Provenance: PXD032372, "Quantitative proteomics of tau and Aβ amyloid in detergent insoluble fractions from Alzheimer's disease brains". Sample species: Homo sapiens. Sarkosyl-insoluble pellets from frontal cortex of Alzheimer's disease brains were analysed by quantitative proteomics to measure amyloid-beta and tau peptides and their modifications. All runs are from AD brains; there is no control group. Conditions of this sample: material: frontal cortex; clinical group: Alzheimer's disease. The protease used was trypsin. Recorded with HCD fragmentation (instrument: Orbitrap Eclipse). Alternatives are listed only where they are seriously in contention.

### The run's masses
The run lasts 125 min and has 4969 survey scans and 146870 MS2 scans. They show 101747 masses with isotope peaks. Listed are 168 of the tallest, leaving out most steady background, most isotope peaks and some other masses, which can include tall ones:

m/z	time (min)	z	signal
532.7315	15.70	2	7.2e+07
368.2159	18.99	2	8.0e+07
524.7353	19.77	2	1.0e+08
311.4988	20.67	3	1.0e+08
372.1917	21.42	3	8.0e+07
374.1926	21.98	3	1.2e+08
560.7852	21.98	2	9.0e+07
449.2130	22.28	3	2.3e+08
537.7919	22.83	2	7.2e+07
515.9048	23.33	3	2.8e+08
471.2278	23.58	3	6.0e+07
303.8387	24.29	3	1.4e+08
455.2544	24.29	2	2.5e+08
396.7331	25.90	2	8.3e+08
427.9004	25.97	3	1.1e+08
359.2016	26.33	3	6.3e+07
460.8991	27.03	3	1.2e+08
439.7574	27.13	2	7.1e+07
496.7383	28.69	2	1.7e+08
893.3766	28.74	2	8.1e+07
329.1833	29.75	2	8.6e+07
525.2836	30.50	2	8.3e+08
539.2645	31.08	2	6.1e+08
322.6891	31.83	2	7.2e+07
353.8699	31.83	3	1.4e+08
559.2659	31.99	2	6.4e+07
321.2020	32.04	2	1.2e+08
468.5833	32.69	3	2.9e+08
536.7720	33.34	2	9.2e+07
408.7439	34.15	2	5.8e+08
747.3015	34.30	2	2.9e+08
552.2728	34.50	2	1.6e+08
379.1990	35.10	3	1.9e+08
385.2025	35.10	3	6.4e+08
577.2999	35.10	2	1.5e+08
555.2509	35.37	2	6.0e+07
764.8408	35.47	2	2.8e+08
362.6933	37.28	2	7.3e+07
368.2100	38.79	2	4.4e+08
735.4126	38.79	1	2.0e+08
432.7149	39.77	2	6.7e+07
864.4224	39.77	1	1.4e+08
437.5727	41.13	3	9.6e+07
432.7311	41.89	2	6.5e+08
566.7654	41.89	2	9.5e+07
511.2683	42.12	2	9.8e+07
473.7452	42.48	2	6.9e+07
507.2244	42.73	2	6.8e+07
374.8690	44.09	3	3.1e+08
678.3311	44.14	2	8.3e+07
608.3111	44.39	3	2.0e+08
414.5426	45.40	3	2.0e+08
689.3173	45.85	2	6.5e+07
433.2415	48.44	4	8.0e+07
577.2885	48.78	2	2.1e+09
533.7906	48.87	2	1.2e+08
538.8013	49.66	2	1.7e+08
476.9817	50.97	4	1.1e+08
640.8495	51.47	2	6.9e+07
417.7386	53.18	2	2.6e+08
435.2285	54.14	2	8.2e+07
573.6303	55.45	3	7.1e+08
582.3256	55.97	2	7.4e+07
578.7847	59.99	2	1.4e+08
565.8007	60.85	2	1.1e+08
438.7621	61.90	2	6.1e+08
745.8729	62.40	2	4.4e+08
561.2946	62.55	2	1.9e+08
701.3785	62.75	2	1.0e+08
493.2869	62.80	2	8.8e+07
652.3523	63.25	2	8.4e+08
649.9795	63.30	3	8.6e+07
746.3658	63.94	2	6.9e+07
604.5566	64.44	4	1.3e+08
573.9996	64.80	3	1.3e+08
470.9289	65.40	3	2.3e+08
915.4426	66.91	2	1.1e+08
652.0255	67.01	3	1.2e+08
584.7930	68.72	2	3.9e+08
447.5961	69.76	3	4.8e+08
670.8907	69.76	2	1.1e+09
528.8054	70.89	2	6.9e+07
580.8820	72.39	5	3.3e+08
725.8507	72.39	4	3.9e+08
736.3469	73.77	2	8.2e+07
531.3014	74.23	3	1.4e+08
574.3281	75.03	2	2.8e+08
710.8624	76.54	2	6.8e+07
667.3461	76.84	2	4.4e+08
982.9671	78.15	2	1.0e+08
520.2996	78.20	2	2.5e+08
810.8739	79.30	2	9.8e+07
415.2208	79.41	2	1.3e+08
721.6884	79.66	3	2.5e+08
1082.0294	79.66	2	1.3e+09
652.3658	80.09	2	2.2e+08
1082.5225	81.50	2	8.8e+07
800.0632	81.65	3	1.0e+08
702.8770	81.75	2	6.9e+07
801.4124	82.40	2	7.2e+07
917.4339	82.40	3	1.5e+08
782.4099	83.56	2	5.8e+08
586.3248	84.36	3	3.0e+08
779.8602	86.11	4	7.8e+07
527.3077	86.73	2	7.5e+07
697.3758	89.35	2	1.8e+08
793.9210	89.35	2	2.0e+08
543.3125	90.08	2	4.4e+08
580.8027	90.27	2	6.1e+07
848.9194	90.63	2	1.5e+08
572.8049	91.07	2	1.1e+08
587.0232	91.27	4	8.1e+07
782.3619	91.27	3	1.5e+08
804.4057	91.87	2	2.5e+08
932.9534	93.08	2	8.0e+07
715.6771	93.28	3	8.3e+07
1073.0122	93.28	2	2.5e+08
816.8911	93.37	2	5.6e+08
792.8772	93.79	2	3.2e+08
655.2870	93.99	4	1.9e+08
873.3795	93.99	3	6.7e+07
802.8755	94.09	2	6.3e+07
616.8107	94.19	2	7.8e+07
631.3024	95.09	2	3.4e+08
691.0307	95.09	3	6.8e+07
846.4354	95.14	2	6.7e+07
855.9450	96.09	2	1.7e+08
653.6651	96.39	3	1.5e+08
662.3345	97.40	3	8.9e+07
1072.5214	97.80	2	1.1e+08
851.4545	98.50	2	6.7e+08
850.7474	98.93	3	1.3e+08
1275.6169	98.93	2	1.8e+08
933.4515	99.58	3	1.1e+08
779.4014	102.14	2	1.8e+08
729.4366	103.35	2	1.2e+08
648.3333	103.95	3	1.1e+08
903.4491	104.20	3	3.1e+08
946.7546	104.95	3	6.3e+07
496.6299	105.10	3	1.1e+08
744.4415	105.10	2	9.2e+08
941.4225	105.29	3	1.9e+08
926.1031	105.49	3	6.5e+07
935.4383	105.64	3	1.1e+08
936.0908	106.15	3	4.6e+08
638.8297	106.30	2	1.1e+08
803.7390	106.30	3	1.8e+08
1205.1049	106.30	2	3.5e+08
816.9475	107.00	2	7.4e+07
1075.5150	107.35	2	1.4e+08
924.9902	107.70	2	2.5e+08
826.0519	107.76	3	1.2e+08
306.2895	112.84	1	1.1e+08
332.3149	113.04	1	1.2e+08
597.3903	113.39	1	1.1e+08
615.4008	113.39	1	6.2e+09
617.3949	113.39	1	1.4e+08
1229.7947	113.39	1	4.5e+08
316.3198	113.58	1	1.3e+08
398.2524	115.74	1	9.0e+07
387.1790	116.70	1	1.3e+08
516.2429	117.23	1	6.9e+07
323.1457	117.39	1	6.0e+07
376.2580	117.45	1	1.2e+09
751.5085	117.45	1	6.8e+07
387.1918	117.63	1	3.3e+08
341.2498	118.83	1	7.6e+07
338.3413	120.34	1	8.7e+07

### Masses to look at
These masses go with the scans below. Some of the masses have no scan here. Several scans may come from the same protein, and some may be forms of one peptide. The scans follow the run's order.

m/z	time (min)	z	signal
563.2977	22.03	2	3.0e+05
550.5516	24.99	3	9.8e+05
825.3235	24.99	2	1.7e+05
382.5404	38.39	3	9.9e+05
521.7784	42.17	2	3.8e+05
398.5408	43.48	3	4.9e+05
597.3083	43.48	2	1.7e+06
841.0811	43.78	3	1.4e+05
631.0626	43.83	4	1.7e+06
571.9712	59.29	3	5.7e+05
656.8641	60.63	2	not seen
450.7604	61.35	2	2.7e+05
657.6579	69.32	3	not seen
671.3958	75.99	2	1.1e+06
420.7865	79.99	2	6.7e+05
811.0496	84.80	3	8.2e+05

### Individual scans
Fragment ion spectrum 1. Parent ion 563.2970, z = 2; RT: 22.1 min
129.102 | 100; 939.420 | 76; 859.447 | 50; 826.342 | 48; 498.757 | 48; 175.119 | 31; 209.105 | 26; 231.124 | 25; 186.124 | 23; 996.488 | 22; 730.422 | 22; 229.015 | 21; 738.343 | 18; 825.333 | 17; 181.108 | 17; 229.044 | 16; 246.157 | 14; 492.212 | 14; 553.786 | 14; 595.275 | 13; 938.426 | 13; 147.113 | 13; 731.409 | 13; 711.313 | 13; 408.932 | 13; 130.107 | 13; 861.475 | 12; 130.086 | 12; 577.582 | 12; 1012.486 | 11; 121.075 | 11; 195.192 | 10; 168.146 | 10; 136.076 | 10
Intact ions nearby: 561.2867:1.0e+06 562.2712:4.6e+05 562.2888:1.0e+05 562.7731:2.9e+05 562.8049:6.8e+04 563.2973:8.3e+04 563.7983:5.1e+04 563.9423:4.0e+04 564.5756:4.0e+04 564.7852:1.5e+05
Marked peaks: none made
Candidates, best first: unknown

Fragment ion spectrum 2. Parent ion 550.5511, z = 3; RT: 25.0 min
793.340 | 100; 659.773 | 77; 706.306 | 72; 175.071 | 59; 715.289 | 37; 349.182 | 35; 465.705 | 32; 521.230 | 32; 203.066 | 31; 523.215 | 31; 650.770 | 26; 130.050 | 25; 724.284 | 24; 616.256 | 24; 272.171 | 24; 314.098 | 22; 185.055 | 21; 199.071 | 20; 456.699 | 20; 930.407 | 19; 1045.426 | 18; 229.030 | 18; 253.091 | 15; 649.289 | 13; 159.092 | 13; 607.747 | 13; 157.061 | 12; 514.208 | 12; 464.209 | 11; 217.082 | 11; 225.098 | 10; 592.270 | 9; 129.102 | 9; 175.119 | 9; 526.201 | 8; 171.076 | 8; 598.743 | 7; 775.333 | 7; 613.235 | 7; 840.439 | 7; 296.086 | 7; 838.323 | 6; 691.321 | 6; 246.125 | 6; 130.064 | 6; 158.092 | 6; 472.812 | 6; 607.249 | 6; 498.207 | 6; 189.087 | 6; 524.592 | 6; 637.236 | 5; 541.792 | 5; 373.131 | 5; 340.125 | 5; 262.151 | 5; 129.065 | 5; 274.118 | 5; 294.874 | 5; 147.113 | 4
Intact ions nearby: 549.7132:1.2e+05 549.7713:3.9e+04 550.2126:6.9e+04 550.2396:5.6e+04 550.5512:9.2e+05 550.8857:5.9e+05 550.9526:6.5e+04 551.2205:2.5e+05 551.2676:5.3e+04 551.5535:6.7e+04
Marked peaks: y1 +R at 175.119; y2 +S at 262.151; y3 +S at 349.182; y4 +D at 464.209; y5 +G at 521.230; y6 +A at 592.270; y7 +G at 649.289; y8 +G at 706.306; y9 +S at 793.340; y10 +H at 930.407; y10++ at 465.705; y11 +D at 1045.426; y11++ at 523.215; y12++ +W at 616.256; y13++ +S at 659.773; b2 +DS at 203.066; y1-NH3 at 158.092; y9-H2O at 775.333; y10-H2O++ at 456.699; y11-H2O++ at 514.208; y12-H2O++ at 607.249; y12-NH3++ at 607.747; y13-H2O++ at 650.770; y14-H2O++ at 715.289; b2-H2O at 185.055; b3-H2O at 314.098; a2 at 175.071; int(GA) at 129.065; int(SE-CO) at 189.087; int(SE-H2O) at 199.071; int(SE) at 217.082; int(HS) at 225.098; int(SW-CO) at 246.125; int(DH) at 253.091; int(SW) at 274.118; int(DHS) at 340.125; int(SWDH) at 526.201; imm(W) at 159.092
Candidates, best first:
#1 DSESWDHSGGAGDSSR (confidence 99%)
Protein: Rabphilin-3A (RPH3A, Q9Y2J0)

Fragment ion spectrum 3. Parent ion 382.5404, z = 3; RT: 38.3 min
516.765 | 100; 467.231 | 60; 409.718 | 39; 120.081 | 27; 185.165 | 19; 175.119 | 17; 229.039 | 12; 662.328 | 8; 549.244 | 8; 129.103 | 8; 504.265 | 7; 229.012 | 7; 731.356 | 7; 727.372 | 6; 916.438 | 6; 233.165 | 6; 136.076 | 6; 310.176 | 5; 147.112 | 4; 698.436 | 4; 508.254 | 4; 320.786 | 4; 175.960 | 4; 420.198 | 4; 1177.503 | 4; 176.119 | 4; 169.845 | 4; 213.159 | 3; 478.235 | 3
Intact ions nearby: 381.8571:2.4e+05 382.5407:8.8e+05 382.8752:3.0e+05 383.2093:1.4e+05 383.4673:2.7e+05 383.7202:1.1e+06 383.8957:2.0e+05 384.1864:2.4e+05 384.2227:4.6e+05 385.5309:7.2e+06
Marked peaks: y1 +R at 175.119; y3 +NM at 420.198; y4 +E at 549.244; y5 +L at 662.328; y6++ +R at 409.718; y7++ +D at 467.231; y8++ +V at 516.765; b2 +LV at 213.159; y8-NH3++ at 508.254; b3-H2O at 310.176; a2 at 185.165
Candidates, best first:
#1 LVDRLENMR (confidence 99%)
Protein: Rabphilin-3A (RPH3A, Q9Y2J0)

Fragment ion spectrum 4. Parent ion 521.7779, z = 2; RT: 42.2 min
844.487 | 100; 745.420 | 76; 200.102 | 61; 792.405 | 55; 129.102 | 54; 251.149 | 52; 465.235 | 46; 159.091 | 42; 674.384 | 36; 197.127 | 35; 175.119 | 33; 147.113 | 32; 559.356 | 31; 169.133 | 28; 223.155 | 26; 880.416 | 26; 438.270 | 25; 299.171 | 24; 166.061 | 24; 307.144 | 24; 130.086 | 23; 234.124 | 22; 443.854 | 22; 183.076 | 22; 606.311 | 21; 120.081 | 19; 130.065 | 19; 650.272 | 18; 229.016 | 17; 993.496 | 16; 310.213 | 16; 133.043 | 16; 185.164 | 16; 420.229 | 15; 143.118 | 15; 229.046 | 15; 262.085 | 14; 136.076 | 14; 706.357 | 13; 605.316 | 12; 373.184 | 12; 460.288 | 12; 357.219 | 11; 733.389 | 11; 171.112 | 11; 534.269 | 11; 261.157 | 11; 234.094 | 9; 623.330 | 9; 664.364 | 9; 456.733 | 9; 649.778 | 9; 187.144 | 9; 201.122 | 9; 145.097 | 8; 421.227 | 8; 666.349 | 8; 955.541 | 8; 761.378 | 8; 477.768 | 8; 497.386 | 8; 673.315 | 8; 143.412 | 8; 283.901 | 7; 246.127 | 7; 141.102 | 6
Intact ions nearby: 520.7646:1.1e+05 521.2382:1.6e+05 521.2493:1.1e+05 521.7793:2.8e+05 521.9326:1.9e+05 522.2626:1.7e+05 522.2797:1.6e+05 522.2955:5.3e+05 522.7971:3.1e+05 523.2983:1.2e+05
Marked peaks: y1 +K at 147.113; y2 +C(+57.02) at 307.144; y3 +L at 420.229; y4 +W at 606.311; y6 +SV at 792.405; y7++ +H at 465.235; b2 +LH at 251.149; b5 +SVW at 623.330; y1-H2O at 129.102; y1-NH3 at 130.086; b5-H2O at 605.316; a2 at 223.155; int(SVW) at 373.184; imm(C(cam)) at 133.043; imm(W) at 159.091
Candidates, best first:
#1 LHSVWLC(+57.02)K (confidence 99%)
Protein: Rabphilin-3A (RPH3A, Q9Y2J0)
Looks chimeric with: AQVADVVVSR (2+), giving y1 at 175.119; b2 at 200.102; b3 at 299.171; y4 at 460.288; y5 at 559.356; y6 at 674.384; y7 at 745.420; y8 at 844.487

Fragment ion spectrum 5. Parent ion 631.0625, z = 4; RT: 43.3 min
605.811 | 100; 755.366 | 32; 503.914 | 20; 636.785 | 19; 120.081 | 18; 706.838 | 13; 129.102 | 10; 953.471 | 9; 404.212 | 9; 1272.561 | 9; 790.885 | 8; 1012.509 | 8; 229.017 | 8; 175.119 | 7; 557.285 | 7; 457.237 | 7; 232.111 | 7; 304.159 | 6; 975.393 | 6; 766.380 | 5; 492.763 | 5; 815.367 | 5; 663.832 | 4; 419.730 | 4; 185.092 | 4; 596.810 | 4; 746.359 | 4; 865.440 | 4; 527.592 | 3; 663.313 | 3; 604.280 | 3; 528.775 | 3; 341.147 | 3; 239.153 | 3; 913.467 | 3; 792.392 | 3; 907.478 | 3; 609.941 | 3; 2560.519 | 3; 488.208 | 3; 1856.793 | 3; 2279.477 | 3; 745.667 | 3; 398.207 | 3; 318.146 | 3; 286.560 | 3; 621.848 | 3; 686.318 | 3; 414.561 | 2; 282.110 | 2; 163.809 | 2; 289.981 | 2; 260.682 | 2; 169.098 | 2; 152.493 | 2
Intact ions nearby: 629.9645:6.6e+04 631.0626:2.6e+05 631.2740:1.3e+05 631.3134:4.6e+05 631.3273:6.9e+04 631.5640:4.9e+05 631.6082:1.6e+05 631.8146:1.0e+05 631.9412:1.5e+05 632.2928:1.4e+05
Marked peaks: y1 +R at 175.119; y2 +E at 304.159; y9++ at 528.775; y10++ +G at 557.285; y11++ +P at 605.811; y11+++ at 404.212; y12++ +D at 663.313; y13++ +S at 706.838; y14++ +P at 755.366; y14+++ at 503.914; y15++ +A at 790.885; y15+++ at 527.592; y18++ +PEV at 953.471; b4 at 488.208; b9 at 1012.509; y6-NH3 at 766.380; y11-H2O++ at 596.810; y14-H2O++ at 746.359; int(AP) at 169.098; int(PS) at 185.092; int(PDQ) at 341.147; imm(F) at 120.081
Candidates, best first:
#1 FPDQKPEVAPSDPGTTAPPREER (confidence 99%)
Protein: Rabphilin-3A (RPH3A, Q9Y2J0)

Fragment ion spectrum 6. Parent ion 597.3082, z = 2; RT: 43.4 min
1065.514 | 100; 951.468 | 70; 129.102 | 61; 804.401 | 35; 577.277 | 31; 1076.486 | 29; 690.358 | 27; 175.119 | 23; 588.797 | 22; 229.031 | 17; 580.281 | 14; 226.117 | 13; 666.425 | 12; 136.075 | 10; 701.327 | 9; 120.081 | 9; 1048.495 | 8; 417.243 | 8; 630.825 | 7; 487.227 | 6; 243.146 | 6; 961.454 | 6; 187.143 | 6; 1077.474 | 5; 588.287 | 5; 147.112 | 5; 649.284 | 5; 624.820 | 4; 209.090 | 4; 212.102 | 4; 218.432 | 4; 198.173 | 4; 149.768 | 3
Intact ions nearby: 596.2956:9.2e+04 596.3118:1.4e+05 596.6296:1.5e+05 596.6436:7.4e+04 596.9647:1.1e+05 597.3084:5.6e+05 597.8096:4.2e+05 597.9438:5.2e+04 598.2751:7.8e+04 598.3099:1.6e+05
Marked peaks: y1 +R at 175.119; y3 +LE at 417.243; y4 +C(+57.02) at 577.277; y5 +I at 690.358; y6 +N at 804.401; y7 +F at 951.468; y8 +N at 1065.514; b2 +KN at 243.146; y8-NH3 at 1048.495; b2-NH3 at 226.117; b4-NH3 at 487.227; precursor-NH3++ at 588.797; imm(F) at 120.081
Candidates, best first:
#1 KNFNIC(+57.02)LER (confidence 99%)
Protein: Rabphilin-3A (RPH3A, Q9Y2J0)

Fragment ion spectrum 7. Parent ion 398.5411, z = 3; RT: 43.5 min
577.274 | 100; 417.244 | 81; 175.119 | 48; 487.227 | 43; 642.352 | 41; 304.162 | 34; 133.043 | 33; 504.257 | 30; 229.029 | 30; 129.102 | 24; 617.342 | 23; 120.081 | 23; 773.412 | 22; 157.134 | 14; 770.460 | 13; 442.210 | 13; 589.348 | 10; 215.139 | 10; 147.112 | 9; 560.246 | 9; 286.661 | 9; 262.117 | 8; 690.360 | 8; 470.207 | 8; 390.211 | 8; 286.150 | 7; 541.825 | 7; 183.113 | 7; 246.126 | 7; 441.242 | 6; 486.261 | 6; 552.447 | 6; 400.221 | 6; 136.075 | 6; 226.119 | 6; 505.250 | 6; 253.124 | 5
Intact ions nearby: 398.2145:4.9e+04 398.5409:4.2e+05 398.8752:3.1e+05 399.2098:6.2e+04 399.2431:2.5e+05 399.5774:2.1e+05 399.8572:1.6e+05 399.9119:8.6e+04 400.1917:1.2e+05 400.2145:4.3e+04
Same neutral mass as scan 6, in a different charge state and at about the same time. Recurring here: scan 6's y1, y3, y4 and y5.
Marked peaks: y1 +R at 175.119; y2 +E at 304.162; y3 +L at 417.244; y4 +C(+57.02) at 577.274; y5 +I at 690.360; b3 +KNF at 390.211; b4 +N at 504.257; b5 +I at 617.342; y2-H2O at 286.150; y3-NH3 at 400.221; y4-NH3 at 560.246; b2-NH3 at 226.119; b4-NH3 at 487.227; a5 at 589.348; int(NF) at 262.117; imm(F) at 120.081; imm(C(cam)) at 133.043
Candidates, best first:
#1 KNFNIC(+57.02)LER (confidence 99%)
Protein: Rabphilin-3A (RPH3A, Q9Y2J0)

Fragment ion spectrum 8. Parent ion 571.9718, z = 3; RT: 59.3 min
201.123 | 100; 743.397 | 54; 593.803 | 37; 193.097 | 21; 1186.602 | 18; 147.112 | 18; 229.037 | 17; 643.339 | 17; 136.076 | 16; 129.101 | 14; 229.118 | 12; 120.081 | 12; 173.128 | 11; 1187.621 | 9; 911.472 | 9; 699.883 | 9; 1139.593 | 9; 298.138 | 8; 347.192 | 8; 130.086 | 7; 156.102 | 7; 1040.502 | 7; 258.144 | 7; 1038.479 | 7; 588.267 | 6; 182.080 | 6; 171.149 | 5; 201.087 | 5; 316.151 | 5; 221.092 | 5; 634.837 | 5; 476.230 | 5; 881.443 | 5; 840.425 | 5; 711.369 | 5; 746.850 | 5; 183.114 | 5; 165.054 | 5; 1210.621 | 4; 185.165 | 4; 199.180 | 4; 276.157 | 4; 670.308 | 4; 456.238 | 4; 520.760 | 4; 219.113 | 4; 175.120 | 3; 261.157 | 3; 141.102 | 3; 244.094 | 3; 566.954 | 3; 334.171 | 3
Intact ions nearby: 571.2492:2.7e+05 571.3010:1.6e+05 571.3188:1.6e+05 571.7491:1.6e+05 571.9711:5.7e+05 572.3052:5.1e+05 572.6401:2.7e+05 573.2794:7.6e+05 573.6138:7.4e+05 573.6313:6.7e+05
Marked peaks: y1 +K at 147.112; y2 +E at 276.157; y3 +A at 347.192; y4 +E at 476.230; y10 at 1186.602; y10++ at 593.803; y11++ +V at 643.339; y12++ +L at 699.883; y13++ +S at 743.397; b2 +DI at 229.118; b3 +S at 316.151; b10 at 1139.593; y1-H2O at 129.101; y1-NH3 at 130.086; y2-H2O at 258.144; y11-NH3++ at 634.837; b3-H2O at 298.138; b13-NH3++ at 711.369; a2 at 201.123; int(EA) at 201.087
Candidates, best first:
#1 DISLVPTRQEVEAEK (confidence 99%)
Protein: Pleckstrin homology domain-containing family A member 6 (PLEKHA6, Q9Y2H5)

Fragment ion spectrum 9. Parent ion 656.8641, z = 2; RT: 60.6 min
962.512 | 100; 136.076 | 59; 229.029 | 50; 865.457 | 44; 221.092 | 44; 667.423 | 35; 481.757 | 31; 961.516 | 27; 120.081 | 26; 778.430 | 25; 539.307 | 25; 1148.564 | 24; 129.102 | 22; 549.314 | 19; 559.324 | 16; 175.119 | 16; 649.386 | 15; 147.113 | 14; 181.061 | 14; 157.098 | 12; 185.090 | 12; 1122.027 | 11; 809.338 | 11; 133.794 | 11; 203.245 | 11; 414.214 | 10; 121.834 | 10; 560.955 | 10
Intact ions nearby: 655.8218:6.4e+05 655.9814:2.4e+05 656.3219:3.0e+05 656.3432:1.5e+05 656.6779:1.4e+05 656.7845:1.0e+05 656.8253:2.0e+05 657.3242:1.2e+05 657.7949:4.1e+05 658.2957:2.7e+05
Marked peaks: none made
Candidates, best first: no reliable match

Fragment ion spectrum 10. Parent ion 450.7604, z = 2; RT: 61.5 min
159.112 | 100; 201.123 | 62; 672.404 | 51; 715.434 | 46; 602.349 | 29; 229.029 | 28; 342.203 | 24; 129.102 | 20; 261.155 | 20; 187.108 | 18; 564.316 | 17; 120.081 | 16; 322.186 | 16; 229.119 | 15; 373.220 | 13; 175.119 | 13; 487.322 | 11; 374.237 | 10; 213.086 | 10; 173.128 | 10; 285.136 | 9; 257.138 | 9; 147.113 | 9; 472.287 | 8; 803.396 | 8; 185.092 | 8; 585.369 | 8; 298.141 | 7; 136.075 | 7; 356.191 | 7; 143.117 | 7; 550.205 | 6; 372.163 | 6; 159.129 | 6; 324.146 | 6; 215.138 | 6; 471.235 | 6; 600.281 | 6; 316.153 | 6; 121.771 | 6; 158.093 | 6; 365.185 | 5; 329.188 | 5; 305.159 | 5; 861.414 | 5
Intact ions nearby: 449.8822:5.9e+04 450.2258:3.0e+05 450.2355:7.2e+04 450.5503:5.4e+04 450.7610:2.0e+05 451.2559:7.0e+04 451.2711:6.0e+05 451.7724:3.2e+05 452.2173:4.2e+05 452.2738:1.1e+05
Against scan 8, the neutral mass is about 813.39 Da lighter. Shared peaks include that scan's b2 and b3. Shifted by that mass: scan 8's y10 to 373.220 (y3 here).
Marked peaks: y1 +R at 175.119; y3 +PT at 373.220; y4 +V at 472.287; y5 +L at 585.369; y6 +S at 672.404; b2 +DI at 229.119; b3 +S at 316.153; y1-NH3 at 158.093; y3-NH3 at 356.191; b3-H2O at 298.141; a2 at 201.123
Candidates, best first:
#1 DISLVPTR (confidence 99%)
Protein: Pleckstrin homology domain-containing family A member 6 (PLEKHA6, Q9Y2H5)

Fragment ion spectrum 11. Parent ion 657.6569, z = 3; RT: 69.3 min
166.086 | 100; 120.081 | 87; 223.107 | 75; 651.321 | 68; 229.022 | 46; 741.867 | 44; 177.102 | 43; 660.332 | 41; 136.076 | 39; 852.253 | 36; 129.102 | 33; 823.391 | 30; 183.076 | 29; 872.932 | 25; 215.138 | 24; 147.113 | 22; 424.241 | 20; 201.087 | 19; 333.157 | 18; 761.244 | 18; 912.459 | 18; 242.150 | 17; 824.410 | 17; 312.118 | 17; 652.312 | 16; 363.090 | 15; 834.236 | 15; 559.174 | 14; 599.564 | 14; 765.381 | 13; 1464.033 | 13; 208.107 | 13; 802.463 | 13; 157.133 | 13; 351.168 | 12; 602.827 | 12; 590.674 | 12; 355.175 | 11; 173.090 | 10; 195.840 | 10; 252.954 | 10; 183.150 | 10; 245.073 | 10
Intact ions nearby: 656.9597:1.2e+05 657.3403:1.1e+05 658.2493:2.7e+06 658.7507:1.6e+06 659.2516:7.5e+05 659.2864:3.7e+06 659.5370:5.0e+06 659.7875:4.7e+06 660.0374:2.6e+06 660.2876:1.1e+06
Marked peaks: y8++ at 424.241; y11++ +ELD at 602.827; y12++ +D at 660.332; y13++ +Y at 741.867; y14++ +Y at 823.391; y15++ +V at 872.932; b5 at 651.321; y16-H2O++ at 912.459; b2-H2O at 208.107; imm(Y) at 136.076
Candidates, best first:
#1 QPVYYDELDAASSSLRR via the M+1 peak (confidence 90%)
Protein: Pleckstrin homology domain-containing family A member 6 (PLEKHA6, Q9Y2H5)

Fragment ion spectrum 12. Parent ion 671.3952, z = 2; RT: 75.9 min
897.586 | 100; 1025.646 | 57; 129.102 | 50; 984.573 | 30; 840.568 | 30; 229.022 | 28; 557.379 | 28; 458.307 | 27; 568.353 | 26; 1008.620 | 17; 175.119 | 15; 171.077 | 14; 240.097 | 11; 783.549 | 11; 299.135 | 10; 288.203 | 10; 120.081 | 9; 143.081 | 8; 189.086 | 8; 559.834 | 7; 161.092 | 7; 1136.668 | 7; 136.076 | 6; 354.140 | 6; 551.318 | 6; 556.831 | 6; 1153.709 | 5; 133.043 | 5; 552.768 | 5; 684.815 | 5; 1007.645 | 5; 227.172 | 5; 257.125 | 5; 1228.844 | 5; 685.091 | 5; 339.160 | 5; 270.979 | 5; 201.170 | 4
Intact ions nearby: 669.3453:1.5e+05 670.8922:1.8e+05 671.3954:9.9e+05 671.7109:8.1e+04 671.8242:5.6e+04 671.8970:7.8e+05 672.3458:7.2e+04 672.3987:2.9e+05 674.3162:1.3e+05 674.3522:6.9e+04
Marked peaks: y1 +R at 175.119; y2 +I at 288.203; y4 +GI at 458.307; y5 +V at 557.379; y7 +LI at 783.549; y8 +G at 840.568; y9 +G at 897.586; y10 +Q at 1025.646; y11 +Q at 1153.709; b2 +ST at 189.086; y10-NH3 at 1008.620; y11-NH3 at 1136.668; b2-H2O at 171.077; b3-H2O at 299.135; a2 at 161.092; int(QQ) at 257.125
Candidates, best first:
#1 STQQGGLIVGIIR (confidence 99%)
Protein: Rabphilin-3A (RPH3A, Q9Y2J0)

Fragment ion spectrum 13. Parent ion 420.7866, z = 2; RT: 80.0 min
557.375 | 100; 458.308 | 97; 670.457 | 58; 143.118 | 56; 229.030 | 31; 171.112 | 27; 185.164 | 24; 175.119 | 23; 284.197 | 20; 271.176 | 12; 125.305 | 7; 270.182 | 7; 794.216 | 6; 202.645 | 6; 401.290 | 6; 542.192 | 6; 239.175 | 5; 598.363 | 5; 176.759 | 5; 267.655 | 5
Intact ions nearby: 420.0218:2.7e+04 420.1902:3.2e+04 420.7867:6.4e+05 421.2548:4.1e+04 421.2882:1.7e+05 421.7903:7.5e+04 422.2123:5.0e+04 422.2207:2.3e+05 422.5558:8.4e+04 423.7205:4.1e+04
Marked peaks: y1 +R at 175.119; y3 +IL at 401.290; y4 +G at 458.308; y5 +V at 557.375; y6 +L at 670.457; b2 +GL at 171.112; b3 +L at 284.197; y2-NH3 at 271.176; a2 at 143.118; int(LVG) at 270.182
Candidates, best first:
#1 GLLVGILR (confidence 50%)
#2 GLIVGIIR (confidence 50%)
The I/L forms fit the peaks equally well.
Protein: Rabphilin-3A (RPH3A, Q9Y2J0) (or a close relative)

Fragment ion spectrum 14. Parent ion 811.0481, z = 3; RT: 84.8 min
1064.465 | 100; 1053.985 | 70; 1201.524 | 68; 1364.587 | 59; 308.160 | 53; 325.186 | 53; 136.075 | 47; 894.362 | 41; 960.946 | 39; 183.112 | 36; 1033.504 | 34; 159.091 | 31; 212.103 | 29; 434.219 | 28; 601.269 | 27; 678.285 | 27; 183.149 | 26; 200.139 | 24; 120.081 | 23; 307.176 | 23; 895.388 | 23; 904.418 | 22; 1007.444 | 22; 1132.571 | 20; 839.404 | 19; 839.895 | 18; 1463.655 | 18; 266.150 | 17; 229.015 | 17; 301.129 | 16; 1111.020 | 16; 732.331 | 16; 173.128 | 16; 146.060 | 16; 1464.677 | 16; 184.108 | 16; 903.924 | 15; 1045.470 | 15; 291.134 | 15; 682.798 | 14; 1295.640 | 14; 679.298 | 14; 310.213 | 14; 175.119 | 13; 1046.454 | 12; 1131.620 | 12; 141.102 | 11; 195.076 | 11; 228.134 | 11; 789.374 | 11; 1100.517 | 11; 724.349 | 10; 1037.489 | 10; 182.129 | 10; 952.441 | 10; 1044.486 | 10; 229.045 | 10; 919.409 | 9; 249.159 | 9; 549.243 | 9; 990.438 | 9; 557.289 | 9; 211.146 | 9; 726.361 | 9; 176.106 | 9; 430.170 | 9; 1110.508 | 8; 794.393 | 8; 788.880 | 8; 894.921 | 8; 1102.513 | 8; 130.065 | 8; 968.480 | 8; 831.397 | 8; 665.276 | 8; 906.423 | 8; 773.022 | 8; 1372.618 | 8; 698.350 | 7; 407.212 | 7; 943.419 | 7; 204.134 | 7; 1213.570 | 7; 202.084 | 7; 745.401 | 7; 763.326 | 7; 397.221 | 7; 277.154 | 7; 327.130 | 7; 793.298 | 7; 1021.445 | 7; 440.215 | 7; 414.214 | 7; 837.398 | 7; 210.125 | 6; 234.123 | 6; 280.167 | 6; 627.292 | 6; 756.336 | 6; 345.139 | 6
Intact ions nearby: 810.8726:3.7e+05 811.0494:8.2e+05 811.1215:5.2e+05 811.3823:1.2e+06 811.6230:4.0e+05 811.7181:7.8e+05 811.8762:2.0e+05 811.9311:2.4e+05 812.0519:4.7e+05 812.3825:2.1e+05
Marked peaks: y1 +R at 175.119; y3 +MQ at 434.219; y4 +D at 549.243; y5 +E at 678.285; y7 +TD at 894.362; y8 +I at 1007.444; y9 +G at 1064.465; y10 +H at 1201.524; y10++ at 601.269; y11 +Y at 1364.587; y11++ at 682.798; y12 +V at 1463.655; y12++ at 732.331; y13++ +L at 788.880; y14++ +T at 839.404; y15++ +E at 903.924; y16++ +N at 960.946; y17++ +W at 1053.985; y18++ +I at 1110.508; b2 +NP at 212.103; b3 +I at 325.186; b8 at 968.480; y9-H2O at 1046.454; y15-H2O++ at 894.921; y16-NH3++ at 952.441; y17-NH3++ at 1045.470; b2-NH3 at 195.076; b3-H2O at 307.176; b3-NH3 at 308.160; b7-H2O at 837.398; b10-NH3 at 1213.570; a2 at 184.108; int(PI-CO) at 183.149; int(PI) at 211.146; int(WN) at 301.129; int(NET-H2O) at 327.130; int(NET) at 345.139; int(PIW) at 397.221; int(IWN) at 414.214; int(WNE) at 430.170; imm(Y) at 136.075; imm(W) at 159.091
Candidates, best first:
#1 NPIWNETLVYHGITDEDMQR (confidence 99%)
Protein: Rabphilin-3A (RPH3A, Q9Y2J0)

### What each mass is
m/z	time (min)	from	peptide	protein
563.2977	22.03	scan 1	unassigned	-
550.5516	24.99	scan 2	DSESWDHSGGAGDSSR	RPH3A
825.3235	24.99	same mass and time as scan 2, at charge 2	DSESWDHSGGAGDSSR	RPH3A
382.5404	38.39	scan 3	LVDRLENMR	RPH3A
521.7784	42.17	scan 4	LHSVWLC(+57.02)K	RPH3A
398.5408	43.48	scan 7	KNFNIC(+57.02)LER	RPH3A
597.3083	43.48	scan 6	KNFNIC(+57.02)LER	RPH3A
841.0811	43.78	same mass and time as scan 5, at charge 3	FPDQKPEVAPSDPGTTAPPREER	RPH3A
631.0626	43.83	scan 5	FPDQKPEVAPSDPGTTAPPREER	RPH3A
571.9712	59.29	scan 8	DISLVPTRQEVEAEK	PLEKHA6
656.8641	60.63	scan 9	unassigned	-
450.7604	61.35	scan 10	DISLVPTR	PLEKHA6
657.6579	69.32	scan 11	QPVYYDELDAASSSLRR via the M+1 peak	PLEKHA6
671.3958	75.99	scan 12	STQQGGLIVGIIR	RPH3A
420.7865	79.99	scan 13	GLLVGILR (I or L uncertain)	RPH3A (or a close relative)
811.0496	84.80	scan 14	NPIWNETLVYHGITDEDMQR	RPH3A

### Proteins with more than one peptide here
- Scans 2, 3, 4, 5, 6, 7, 12, 13 and 14: 8 peptides of Rabphilin-3A (RPH3A, Q9Y2J0). These scans cover residues 79-87, 134-141, 247-262, 310-332, 456-475, 510-518 and 561-573 of its 694 residues. 1 of the peptides could also come from a close relative.
- Scans 8, 10 and 11: 3 peptides of Pleckstrin homology domain-containing family A member 6 (PLEKHA6, Q9Y2H5). These scans cover residues 430-446 and 747-761 of its 1048 residues.